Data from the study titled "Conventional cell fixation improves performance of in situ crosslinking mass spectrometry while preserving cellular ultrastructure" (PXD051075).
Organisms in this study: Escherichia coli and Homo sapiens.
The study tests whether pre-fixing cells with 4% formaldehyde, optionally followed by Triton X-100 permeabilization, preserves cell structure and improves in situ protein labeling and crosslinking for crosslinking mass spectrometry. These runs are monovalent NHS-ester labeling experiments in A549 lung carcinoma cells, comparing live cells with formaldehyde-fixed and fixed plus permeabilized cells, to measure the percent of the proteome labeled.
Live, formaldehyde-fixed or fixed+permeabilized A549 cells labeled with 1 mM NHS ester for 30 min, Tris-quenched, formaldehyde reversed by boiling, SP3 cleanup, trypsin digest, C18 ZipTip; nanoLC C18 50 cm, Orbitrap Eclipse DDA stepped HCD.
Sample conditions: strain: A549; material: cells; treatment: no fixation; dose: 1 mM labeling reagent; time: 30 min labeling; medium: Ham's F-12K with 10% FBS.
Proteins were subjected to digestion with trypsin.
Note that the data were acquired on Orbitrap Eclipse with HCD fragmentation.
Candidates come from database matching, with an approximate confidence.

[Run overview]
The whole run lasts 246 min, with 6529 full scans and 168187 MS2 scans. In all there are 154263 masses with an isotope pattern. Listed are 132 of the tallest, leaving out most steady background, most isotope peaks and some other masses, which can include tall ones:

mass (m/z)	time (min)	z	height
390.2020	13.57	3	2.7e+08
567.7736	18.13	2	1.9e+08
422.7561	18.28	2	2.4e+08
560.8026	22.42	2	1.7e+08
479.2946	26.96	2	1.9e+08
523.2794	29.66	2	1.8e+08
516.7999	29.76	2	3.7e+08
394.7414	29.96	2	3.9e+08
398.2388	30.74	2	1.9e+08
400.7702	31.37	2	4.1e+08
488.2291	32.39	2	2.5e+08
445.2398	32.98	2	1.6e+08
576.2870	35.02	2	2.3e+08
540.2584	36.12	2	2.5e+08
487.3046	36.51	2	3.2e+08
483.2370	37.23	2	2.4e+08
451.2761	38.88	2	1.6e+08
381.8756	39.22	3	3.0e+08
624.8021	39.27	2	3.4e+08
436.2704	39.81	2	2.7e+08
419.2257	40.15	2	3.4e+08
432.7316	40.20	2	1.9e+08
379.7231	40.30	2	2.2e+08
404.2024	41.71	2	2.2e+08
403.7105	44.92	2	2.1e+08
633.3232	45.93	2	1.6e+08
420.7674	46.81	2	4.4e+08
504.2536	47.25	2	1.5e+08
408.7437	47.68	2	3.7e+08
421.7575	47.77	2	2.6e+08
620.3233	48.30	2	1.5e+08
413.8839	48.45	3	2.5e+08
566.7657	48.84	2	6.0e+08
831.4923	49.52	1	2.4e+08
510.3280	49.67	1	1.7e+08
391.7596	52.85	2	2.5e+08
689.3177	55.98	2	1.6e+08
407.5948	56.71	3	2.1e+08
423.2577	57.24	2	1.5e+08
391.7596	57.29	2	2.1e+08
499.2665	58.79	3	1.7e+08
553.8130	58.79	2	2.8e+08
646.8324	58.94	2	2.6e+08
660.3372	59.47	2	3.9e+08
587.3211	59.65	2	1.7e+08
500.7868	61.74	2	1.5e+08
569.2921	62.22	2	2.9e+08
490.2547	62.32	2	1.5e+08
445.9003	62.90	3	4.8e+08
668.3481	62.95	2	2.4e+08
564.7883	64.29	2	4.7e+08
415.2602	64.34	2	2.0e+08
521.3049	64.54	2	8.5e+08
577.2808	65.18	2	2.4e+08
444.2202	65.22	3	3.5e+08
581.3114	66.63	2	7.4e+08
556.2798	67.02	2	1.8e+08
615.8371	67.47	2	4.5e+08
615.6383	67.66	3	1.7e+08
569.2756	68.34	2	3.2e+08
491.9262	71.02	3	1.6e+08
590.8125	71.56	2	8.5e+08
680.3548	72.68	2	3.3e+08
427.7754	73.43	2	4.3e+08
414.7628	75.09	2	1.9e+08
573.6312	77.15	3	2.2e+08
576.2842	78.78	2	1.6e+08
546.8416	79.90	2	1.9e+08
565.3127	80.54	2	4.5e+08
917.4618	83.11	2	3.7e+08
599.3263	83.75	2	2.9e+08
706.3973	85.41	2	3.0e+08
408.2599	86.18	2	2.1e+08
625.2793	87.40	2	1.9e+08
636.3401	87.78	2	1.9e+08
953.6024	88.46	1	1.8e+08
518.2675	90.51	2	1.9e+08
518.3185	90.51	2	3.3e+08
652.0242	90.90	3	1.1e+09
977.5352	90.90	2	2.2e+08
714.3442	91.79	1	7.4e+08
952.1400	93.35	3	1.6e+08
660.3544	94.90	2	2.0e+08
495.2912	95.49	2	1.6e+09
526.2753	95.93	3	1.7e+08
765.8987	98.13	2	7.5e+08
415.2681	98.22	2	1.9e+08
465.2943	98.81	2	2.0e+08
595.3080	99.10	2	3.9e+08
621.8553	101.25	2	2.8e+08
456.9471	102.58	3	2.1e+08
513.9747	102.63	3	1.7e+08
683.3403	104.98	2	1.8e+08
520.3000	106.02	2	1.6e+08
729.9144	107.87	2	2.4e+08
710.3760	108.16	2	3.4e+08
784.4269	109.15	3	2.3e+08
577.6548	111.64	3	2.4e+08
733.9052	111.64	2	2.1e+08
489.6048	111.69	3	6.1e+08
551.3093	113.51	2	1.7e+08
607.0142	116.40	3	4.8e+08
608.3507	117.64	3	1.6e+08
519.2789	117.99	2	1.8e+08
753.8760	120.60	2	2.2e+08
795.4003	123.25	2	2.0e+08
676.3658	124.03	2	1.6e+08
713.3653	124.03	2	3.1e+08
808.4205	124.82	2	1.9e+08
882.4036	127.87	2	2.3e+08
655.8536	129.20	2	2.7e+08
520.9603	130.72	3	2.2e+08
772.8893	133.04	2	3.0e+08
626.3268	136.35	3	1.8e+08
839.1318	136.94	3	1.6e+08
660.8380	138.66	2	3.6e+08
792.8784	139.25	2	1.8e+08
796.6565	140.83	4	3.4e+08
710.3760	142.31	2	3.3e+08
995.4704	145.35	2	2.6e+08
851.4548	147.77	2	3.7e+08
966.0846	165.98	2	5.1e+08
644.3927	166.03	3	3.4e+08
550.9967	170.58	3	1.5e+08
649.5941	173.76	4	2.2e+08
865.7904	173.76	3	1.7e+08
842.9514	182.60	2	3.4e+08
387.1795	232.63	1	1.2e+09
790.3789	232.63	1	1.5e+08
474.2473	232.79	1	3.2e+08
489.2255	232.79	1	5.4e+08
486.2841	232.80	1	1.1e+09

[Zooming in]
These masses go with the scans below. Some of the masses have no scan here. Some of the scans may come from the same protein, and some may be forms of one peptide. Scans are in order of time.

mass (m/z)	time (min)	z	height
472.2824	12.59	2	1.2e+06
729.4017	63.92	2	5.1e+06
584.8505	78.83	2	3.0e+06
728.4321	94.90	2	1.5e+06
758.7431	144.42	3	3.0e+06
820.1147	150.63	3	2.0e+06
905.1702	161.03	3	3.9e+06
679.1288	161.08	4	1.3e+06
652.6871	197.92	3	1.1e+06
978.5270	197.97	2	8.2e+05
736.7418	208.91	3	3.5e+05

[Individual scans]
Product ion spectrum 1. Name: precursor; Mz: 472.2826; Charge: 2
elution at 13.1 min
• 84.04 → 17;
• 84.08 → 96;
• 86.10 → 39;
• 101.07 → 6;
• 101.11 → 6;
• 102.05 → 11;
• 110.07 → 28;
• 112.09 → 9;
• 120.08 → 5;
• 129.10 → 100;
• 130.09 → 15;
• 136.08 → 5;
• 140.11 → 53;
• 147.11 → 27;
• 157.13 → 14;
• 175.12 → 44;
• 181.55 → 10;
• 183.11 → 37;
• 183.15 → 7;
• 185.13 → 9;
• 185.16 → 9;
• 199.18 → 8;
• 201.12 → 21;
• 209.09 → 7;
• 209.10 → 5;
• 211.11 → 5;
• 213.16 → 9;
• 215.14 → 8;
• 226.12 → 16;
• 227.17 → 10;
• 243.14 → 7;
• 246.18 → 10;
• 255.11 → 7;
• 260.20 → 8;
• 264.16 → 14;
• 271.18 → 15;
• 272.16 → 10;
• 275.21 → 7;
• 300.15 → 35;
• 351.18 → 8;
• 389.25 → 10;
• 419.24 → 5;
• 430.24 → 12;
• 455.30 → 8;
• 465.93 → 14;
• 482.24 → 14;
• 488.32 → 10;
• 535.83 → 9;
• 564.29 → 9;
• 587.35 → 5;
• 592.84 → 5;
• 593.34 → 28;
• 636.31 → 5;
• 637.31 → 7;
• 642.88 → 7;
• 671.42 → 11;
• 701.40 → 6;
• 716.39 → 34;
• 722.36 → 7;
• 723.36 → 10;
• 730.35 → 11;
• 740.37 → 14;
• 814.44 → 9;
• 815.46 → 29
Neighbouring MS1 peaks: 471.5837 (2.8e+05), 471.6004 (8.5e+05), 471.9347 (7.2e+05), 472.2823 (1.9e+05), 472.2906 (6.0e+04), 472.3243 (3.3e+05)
Rank 1: KVEEK[Propionyl]VR [30%]; or KVEVEAIR [10%]
More than one peptide fits the precursor and some of the fragments.
Fragment assignments for the first candidate: 175.12 y1 | 587.35 y4 | 716.39 y5 | 815.46 y6 | 101.11 a1 | 84.04 imm E-H2O | 84.08 imm K-NH3 | 102.05 imm E | 112.09 imm R-NH3

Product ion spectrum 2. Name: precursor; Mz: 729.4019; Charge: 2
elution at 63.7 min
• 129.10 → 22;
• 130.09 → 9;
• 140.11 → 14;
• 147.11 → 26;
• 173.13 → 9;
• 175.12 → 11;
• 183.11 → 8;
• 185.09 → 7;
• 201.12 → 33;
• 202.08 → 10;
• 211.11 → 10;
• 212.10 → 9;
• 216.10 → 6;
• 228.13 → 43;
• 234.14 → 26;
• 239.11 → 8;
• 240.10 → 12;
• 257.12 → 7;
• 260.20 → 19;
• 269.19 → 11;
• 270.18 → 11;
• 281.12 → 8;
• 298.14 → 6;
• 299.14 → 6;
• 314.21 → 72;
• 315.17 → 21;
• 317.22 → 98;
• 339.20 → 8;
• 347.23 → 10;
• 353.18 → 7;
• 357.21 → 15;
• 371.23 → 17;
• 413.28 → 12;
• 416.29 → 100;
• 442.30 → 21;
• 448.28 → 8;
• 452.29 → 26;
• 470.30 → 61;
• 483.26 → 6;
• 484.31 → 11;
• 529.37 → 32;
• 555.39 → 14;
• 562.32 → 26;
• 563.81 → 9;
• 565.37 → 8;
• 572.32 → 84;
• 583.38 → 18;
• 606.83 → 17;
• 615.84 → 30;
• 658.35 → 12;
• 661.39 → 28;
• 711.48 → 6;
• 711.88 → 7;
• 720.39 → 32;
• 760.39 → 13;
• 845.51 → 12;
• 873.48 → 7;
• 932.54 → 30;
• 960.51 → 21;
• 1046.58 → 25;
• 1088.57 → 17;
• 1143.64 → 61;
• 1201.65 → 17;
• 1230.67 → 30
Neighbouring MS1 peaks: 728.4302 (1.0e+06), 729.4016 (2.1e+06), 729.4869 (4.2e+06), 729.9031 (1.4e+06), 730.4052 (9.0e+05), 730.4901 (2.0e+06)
Rank 1: INSPNSK[Propionyl]VNTLSK [90%]
Fragment assignments: 147.11 y1 | 234.14 y2 | 347.23 y3 | 448.28 y4 | 562.32 y5 | 661.39 y6 | 845.51 y7 | 932.54 y8 | 1046.58 y9 | 1143.64 y10 | 572.32 y10++ | 1230.67 y11 | 615.84 y11++ | 228.13 b2 | 315.17 b3 | 129.10 y1-H2O | 130.09 y1-NH3 | 563.81 y10-NH3++ | 606.83 y11-H2O++ | 211.11 b2-NH3 | 298.14 b3-NH3 | 281.12 internal-NSP-H2O | 299.14 internal-NSP | 371.23 internal-SK[Propionyl]V | 483.26 internal-PNSK[Propionyl]

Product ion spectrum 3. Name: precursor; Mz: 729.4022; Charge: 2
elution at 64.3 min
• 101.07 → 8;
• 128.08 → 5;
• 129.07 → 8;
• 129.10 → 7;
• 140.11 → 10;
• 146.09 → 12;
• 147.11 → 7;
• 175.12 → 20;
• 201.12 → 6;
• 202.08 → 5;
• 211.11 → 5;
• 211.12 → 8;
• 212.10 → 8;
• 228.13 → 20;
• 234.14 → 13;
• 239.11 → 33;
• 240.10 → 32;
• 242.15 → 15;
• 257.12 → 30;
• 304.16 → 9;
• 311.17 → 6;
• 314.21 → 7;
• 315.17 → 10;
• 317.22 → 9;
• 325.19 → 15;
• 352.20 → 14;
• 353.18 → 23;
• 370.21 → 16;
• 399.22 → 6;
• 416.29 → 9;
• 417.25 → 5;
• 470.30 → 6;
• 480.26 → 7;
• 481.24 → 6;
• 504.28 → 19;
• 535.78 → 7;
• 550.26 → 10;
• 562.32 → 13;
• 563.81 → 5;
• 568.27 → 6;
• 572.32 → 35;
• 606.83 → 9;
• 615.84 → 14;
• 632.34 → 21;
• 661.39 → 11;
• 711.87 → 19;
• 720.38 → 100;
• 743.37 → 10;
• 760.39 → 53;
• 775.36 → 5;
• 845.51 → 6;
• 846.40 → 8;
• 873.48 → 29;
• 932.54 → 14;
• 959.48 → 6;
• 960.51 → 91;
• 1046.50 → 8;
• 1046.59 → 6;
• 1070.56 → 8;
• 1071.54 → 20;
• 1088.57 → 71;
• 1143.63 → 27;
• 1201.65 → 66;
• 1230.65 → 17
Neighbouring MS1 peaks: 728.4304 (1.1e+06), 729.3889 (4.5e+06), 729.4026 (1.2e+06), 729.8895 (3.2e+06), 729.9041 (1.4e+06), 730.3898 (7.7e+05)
The same precursor as scan 2. The peaks in common include scan 2's y5, y6, y7, y8, y9, y10, y10++ and y11++.
Rank 1: INSPNSK[Propionyl]VNTLSK [90%]
Fragment assignments: 147.11 y1 | 234.14 y2 | 562.32 y5 | 661.39 y6 | 845.51 y7 | 932.54 y8 | 1046.59 y9 | 1143.63 y10 | 572.32 y10++ | 615.84 y11++ | 228.13 b2 | 315.17 b3 | 129.10 y1-H2O | 563.81 y10-NH3++ | 606.83 y11-H2O++ | 211.11 b2-NH3

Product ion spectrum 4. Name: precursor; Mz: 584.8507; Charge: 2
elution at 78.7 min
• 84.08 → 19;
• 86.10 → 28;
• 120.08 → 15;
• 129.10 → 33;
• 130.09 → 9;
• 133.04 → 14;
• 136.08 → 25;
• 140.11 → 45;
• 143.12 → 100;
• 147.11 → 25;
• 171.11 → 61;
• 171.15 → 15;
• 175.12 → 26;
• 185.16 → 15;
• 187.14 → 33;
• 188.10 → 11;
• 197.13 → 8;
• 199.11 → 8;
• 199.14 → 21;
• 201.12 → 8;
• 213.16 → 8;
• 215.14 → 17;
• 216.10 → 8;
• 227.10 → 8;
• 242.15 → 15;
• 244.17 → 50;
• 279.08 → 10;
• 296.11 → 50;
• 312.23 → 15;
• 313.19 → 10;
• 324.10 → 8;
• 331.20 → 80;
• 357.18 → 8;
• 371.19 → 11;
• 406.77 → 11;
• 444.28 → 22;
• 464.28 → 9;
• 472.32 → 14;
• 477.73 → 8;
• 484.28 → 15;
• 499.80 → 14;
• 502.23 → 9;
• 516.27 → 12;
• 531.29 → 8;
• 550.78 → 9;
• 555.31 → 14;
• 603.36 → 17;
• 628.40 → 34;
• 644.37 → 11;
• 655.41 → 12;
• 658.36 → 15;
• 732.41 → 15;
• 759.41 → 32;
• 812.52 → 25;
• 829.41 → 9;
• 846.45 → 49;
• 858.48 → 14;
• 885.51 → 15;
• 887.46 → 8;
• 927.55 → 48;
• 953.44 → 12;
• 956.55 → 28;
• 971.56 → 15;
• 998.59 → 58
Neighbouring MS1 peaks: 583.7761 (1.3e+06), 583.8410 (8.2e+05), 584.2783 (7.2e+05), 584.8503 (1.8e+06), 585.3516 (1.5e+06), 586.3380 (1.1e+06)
Rank 1: GLADK[Propionyl]K[Propionyl]ISPK [90%]
Fragment assignments: 147.11 y1 | 244.17 y2 | 331.20 y3 | 444.28 y4 | 628.40 y5 | 812.52 y6 | 406.77 y6++ | 927.55 y7 | 464.28 y7++ | 998.59 y8 | 499.80 y8++ | 171.11 b2 | 242.15 b3 | 357.18 b4 | 129.10 y1-H2O | 130.09 y1-NH3 | 313.19 y3-H2O | 143.12 a2 | 201.12 internal-IS | 371.19 internal-ADK[Propionyl] | 484.28 internal-DK[Propionyl]K[Propionyl] | 555.31 internal-ADK[Propionyl]K[Propionyl] | 84.08 imm K-NH3 | 86.10 imm L/I

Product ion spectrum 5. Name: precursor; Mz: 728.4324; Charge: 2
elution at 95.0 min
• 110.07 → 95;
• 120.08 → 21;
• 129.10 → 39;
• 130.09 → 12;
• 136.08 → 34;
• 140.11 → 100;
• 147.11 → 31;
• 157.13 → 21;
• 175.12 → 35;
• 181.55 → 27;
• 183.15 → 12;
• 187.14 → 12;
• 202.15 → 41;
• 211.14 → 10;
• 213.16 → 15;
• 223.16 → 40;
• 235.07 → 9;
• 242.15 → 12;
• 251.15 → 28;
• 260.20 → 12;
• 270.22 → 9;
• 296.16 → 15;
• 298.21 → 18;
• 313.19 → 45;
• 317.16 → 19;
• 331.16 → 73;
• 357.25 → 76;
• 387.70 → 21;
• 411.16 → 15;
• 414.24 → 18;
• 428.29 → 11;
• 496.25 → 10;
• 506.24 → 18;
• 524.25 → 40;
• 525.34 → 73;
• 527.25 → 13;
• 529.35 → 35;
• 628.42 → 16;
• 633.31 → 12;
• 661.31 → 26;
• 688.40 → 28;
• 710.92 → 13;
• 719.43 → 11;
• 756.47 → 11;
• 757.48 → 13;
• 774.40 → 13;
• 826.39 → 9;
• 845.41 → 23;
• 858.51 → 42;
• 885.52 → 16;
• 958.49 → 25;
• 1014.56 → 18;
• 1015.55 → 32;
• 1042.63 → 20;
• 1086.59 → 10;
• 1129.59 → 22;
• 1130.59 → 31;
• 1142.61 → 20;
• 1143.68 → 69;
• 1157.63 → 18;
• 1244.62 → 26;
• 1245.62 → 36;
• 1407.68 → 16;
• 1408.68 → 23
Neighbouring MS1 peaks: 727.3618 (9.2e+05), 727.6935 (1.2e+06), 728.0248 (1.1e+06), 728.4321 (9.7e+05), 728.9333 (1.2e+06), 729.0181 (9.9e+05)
Rank 1: K[Propionyl]QTK[Propionyl]GLYPAPLK [90%]
Fragment assignments: 147.11 y1 | 260.20 y2 | 357.25 y3 | 428.29 y4 | 525.34 y5 | 688.40 y6 | 858.51 y8 | 1042.63 y9 | 1143.68 y10 | 313.19 b2 | 414.24 b3 | 129.10 y1-H2O | 130.09 y1-NH3 | 296.16 b2-NH3 | 157.13 a1 | 719.43 precursor-H2O++ | 136.08 imm Y

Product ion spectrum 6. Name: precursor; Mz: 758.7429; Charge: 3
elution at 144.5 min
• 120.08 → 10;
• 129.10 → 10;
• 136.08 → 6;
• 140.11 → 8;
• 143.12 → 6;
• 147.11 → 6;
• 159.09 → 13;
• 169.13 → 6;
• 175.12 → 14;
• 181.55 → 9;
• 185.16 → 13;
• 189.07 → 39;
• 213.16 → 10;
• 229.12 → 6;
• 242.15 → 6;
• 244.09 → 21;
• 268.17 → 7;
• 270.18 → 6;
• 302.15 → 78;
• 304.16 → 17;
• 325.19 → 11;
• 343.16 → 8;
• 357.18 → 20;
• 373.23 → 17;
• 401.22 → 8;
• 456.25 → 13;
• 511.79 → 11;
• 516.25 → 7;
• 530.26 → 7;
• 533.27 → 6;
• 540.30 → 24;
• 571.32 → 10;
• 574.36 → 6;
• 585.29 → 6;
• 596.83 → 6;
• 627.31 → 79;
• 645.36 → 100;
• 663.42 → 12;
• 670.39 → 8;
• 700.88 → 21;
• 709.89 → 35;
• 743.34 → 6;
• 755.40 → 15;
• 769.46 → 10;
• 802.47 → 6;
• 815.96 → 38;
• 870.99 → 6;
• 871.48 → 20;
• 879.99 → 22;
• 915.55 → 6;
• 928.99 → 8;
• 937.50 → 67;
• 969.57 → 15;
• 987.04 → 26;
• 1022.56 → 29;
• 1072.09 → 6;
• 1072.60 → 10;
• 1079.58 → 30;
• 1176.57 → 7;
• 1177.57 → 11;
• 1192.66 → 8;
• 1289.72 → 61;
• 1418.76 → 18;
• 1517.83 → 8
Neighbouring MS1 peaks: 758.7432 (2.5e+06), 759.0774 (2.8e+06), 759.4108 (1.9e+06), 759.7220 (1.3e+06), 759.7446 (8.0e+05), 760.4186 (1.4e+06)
Rank 1: MGLVDQLVEPLGPGLKPPEER [99%]
Fragment assignments: 175.12 y1 | 304.16 y2 | 530.26 y4 | 627.31 y5 | 755.40 y6 | 1022.56 y9 | 511.79 y9++ | 1079.58 y10 | 540.30 y10++ | 1192.66 y11 | 596.83 y11++ | 1289.72 y12 | 645.36 y12++ | 1418.76 y13 | 709.89 y13++ | 1517.83 y14 | 815.96 y15++ | 879.99 y16++ | 937.50 y17++ | 987.04 y18++ | 1072.09 y20++ | 189.07 b2 | 302.15 b3 | 401.22 b4 | 516.25 b5 | 700.88 y13-H2O++ | 870.99 y16-H2O++ | 871.48 y16-NH3++ | 928.99 y17-NH3++ | 373.23 a4 | 185.16 internal-LV-CO | 213.16 internal-LV | 229.12 internal-VE | 242.15 internal-QL | 244.09 internal-DQ | 268.17 internal-PLG | 270.18 internal-GLV | 325.19 internal-LGPG | 343.16 internal-VDQ | 357.18 internal-DQL | 456.25 internal-LVDQ | 1072.60 y20++ iso1

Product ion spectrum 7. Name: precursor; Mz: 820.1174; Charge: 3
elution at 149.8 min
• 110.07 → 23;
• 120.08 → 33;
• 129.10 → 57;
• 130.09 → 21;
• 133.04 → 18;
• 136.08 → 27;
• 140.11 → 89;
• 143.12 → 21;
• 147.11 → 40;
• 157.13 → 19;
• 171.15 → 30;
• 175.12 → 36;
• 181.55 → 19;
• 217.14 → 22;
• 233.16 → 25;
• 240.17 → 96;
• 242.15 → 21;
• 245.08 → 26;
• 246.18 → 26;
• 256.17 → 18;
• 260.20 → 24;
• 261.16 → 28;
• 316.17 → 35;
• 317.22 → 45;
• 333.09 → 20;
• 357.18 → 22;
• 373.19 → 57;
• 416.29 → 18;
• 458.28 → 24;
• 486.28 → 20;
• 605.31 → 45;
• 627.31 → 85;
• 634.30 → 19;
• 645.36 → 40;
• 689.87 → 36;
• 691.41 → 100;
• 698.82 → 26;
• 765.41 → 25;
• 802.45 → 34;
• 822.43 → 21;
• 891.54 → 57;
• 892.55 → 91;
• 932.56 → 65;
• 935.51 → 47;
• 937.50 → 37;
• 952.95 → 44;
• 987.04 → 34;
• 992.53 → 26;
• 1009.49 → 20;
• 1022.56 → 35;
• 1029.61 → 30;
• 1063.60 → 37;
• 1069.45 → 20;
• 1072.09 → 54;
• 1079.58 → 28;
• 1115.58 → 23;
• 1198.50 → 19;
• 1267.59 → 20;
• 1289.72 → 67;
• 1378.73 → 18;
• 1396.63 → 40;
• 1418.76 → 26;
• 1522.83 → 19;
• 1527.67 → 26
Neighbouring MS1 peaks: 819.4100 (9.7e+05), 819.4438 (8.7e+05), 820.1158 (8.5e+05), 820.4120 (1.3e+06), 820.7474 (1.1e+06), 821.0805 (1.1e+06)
Rank 1: K[Propionyl]MGLVDQLVEPLGPGLKPPEER [40%]
Fragment assignments: 175.12 y1 | 627.31 y5 | 1022.56 y9 | 1079.58 y10 | 1289.72 y12 | 645.36 y12++ | 1418.76 y13 | 937.50 y17++ | 987.04 y18++ | 1072.09 y20++ | 316.17 b2 | 373.19 b3 | 486.28 b4 | 157.13 a1 | 458.28 a4 | 357.18 internal-DQL

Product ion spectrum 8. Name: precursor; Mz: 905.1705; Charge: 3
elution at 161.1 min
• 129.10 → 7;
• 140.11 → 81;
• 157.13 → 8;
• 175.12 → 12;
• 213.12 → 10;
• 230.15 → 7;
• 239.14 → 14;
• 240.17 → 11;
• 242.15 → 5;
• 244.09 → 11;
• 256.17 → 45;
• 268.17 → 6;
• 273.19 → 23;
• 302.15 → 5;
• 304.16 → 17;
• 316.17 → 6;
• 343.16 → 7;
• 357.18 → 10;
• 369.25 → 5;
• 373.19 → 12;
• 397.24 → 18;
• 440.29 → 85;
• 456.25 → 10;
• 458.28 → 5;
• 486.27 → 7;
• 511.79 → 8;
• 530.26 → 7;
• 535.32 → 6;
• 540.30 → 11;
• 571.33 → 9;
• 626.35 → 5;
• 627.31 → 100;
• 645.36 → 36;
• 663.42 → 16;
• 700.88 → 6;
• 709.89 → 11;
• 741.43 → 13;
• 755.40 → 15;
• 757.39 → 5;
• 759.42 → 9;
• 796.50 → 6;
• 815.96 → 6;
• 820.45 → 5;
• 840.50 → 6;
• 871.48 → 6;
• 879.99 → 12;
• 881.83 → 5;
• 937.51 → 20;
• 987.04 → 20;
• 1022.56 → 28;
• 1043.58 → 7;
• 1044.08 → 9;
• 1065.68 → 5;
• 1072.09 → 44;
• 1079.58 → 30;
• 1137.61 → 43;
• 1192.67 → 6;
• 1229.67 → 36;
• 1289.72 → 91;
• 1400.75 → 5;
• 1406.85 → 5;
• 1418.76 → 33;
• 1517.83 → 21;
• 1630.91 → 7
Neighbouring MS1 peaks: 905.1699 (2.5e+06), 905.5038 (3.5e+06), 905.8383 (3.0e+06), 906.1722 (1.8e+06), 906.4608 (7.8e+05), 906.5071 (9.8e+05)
Compared with scan 6, this peptide measures about 439.28 Da heavier. The peaks in common include that scan's y13, y13++, y14, y15++, y16++, y17++, y18++ and y20++. Moved by the same mass: scan 6's b3 to 741.43 (b6 here), b4 to 840.50 (b7 here).
Rank 1: AK[Propionyl]K[Propionyl]MGLVDQLVEPLGPGLKPPEER [90%]
Fragment assignments: 175.12 y1 | 304.16 y2 | 530.26 y4 | 627.31 y5 | 755.40 y6 | 1022.56 y9 | 511.79 y9++ | 1079.58 y10 | 540.30 y10++ | 1192.67 y11 | 1289.72 y12 | 645.36 y12++ | 1418.76 y13 | 709.89 y13++ | 1517.83 y14 | 759.42 y14++ | 1630.91 y15 | 815.96 y15++ | 879.99 y16++ | 937.51 y17++ | 987.04 y18++ | 1043.58 y19++ | 1072.09 y20++ | 1137.61 y21++ | 1229.67 y22++ | 256.17 b2 | 440.29 b3 | 571.33 b4 | 741.43 b6 | 840.50 b7 | 1400.75 y13-H2O | 700.88 y13-H2O++ | 871.48 y16-NH3++ | 239.14 b2-NH3 | 242.15 internal-QL | 244.09 internal-DQ | 268.17 internal-PLG | 302.15 internal-MGL | 316.17 internal-K[Propionyl]M | 343.16 internal-VDQ | 357.18 internal-DQL | 369.25 internal-K[Propionyl]K[Propionyl] | 373.19 internal-K[Propionyl]MG | 456.25 internal-LVDQ | 486.27 internal-K[Propionyl]MGL | 535.32 internal-PLGPGL | 1044.08 y19++ iso1

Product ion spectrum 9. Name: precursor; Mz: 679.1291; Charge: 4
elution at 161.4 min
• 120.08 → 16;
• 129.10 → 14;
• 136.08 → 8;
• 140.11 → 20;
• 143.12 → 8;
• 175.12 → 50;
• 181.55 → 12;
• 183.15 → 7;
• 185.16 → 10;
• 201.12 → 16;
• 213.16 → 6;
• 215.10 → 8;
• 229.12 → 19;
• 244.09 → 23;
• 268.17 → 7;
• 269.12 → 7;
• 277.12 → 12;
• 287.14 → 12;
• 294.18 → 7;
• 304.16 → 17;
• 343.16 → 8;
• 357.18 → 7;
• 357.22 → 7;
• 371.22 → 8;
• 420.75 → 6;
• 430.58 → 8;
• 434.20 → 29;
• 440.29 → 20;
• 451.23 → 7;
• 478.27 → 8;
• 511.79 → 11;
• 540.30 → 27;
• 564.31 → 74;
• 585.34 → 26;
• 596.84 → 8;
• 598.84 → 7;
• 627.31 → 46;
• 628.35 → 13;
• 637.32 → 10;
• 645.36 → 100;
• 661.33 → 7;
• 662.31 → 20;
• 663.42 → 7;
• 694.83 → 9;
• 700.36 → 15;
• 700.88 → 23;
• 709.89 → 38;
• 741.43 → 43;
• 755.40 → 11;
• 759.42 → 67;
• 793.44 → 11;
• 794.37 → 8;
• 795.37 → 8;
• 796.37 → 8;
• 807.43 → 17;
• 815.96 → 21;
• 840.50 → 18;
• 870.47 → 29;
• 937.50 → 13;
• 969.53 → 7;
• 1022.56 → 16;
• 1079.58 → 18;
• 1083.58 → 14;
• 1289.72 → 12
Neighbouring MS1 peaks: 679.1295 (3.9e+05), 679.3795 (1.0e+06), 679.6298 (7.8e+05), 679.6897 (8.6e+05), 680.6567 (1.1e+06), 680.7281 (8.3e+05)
Rank 1: AK[Propionyl]K[Propionyl]MGLVDQLVEPLGPGLKPPEER [45%]
Fragment assignments: 175.12 y1 | 304.16 y2 | 627.31 y5 | 755.40 y6 | 1022.56 y9 | 511.79 y9++ | 1079.58 y10 | 540.30 y10++ | 596.84 y11++ | 1289.72 y12 | 645.36 y12++ | 430.58 y12+++ | 709.89 y13++ | 759.42 y14++ | 815.96 y15++ | 937.50 y17++ | 440.29 b3 | 628.35 b5 | 741.43 b6 | 371.22 b6++ | 840.50 b7 | 420.75 b7++ | 478.27 b8++ | 1083.58 b9 | 598.84 b10++ | 287.14 y2-NH3 | 700.88 y13-H2O++ | 185.16 internal-LV-CO | 201.12 internal-VE-CO | 213.16 internal-LV | 215.10 internal-VD | 229.12 internal-VE | 244.09 internal-DQ | 268.17 internal-PLG | 343.16 internal-VDQ | 357.18 internal-DQL

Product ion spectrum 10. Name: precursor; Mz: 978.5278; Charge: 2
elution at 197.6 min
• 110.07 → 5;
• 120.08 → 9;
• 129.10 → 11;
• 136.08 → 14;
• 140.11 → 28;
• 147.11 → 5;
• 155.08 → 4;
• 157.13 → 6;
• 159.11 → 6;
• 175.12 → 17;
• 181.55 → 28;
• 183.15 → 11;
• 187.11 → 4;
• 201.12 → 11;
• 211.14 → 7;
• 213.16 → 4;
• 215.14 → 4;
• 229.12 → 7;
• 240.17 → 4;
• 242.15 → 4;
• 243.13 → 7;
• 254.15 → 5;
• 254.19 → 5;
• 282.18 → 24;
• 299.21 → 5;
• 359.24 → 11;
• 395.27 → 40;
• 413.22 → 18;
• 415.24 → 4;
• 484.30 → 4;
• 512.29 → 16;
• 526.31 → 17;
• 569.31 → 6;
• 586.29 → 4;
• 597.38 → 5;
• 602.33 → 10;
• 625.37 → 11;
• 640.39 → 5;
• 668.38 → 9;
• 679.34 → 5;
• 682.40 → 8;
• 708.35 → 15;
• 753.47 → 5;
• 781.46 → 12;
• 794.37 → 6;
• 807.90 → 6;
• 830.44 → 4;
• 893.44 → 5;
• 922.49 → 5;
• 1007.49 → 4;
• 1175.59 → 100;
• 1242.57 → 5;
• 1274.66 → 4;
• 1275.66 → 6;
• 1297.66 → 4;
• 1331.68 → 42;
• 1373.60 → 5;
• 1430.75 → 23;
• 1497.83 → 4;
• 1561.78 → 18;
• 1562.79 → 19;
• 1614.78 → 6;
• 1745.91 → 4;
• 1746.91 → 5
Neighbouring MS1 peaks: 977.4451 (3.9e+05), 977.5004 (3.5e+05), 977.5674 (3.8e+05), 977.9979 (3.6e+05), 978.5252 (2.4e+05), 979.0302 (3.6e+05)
Rank 1: LPK[Propionyl]MVGVPAALDMMLTGR [90%]
Fragment assignments: 175.12 y1 | 708.35 y6 | 1175.59 y11 | 1274.66 y12 | 1331.68 y13 | 1430.75 y14 | 1561.78 y15 | 1745.91 y16 | 211.14 b2 | 395.27 b3 | 526.31 b4 | 625.37 b5 | 682.40 b6 | 781.46 b7 | 183.15 a2 | 597.38 a5 | 753.47 a7 | 201.12 internal-LD-CO | 215.14 internal-LT | 229.12 internal-LD | 254.15 internal-GVP | 254.19 internal-PK[Propionyl]-CO | 282.18 internal-PK[Propionyl] | 413.22 internal-PK[Propionyl]M | 415.24 internal-K[Propionyl]MV | 512.29 internal-PK[Propionyl]MV | 569.31 internal-PK[Propionyl]MVG | 668.38 internal-PK[Propionyl]MVGV | 1275.66 y12 iso1 | 1562.79 y15 iso1 | 1746.91 y16 iso1

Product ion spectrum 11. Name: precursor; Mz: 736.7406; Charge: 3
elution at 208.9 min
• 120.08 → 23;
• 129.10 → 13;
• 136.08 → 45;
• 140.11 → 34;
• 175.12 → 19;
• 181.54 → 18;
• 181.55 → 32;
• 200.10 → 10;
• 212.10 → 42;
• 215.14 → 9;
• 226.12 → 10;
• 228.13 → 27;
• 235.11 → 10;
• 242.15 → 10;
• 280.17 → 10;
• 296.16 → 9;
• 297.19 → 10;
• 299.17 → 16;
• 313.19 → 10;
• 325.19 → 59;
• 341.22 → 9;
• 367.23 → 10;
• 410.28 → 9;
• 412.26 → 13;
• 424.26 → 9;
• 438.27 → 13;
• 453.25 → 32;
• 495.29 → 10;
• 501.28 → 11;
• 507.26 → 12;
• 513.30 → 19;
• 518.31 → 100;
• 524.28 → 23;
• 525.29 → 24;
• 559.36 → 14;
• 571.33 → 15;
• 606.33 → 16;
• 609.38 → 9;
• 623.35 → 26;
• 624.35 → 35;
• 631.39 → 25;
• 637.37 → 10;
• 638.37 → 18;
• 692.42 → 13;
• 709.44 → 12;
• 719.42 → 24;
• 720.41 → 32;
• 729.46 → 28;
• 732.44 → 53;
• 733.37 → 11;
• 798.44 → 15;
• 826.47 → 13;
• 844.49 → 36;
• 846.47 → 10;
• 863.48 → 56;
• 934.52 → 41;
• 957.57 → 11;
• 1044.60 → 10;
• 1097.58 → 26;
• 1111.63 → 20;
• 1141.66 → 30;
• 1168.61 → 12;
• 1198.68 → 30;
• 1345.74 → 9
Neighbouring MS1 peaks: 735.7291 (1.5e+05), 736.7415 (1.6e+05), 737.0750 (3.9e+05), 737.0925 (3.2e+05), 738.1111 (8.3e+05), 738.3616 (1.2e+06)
Rank 1: DKGLVEK[Propionyl]LTAYAMTIPFVR [90%]
Fragment assignments: 175.12 y1 | 518.31 y4 | 631.39 y5 | 732.44 y6 | 863.48 y7 | 934.52 y8 | 1097.58 y9 | 1168.61 y10 | 513.30 b5 | 826.47 b7 | 1111.63 b10 | 1345.74 b12 | 501.28 y4-NH3 | 226.12 b2-H2O | 495.29 b5-H2O | 120.08 imm F | 136.08 imm Y

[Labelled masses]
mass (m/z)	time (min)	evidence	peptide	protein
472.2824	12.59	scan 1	KVEEK[Propionyl]VR (only a guess)	HADHA, if the peptide is right
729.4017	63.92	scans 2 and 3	INSPNSK[Propionyl]VNTLSK	HADHA
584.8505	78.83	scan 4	GLADK[Propionyl]K[Propionyl]ISPK	HADHA
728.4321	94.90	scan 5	K[Propionyl]QTK[Propionyl]GLYPAPLK	HADHA
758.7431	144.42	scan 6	MGLVDQLVEPLGPGLKPPEER	HADHA
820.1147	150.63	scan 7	K[Propionyl]MGLVDQLVEPLGPGLKPPEER (only a guess)	HADHA, if the peptide is right
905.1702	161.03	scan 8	AK[Propionyl]K[Propionyl]MGLVDQLVEPLGPGLKPPEER	HADHA
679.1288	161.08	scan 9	AK[Propionyl]K[Propionyl]MGLVDQLVEPLGPGLKPPEER (only a guess)	HADHA, if the peptide is right
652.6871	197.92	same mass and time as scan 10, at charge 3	LPK[Propionyl]MVGVPAALDMMLTGR	HADHA
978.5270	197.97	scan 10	LPK[Propionyl]MVGVPAALDMMLTGR	HADHA
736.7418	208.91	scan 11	DKGLVEK[Propionyl]LTAYAMTIPFVR	HADHA

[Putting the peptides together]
- Scans 2, 3, 4, 5, 6, 8, 10 and 11: 7 peptides of Trifunctional enzyme subunit alpha, mitochondrial (HADHA, P40939). These scans cover residues 54-66, 188-205, 212-235, 250-259, 261-279 and 292-303 of its 763 residues. Scans 1, 7 and 9 may belong here too.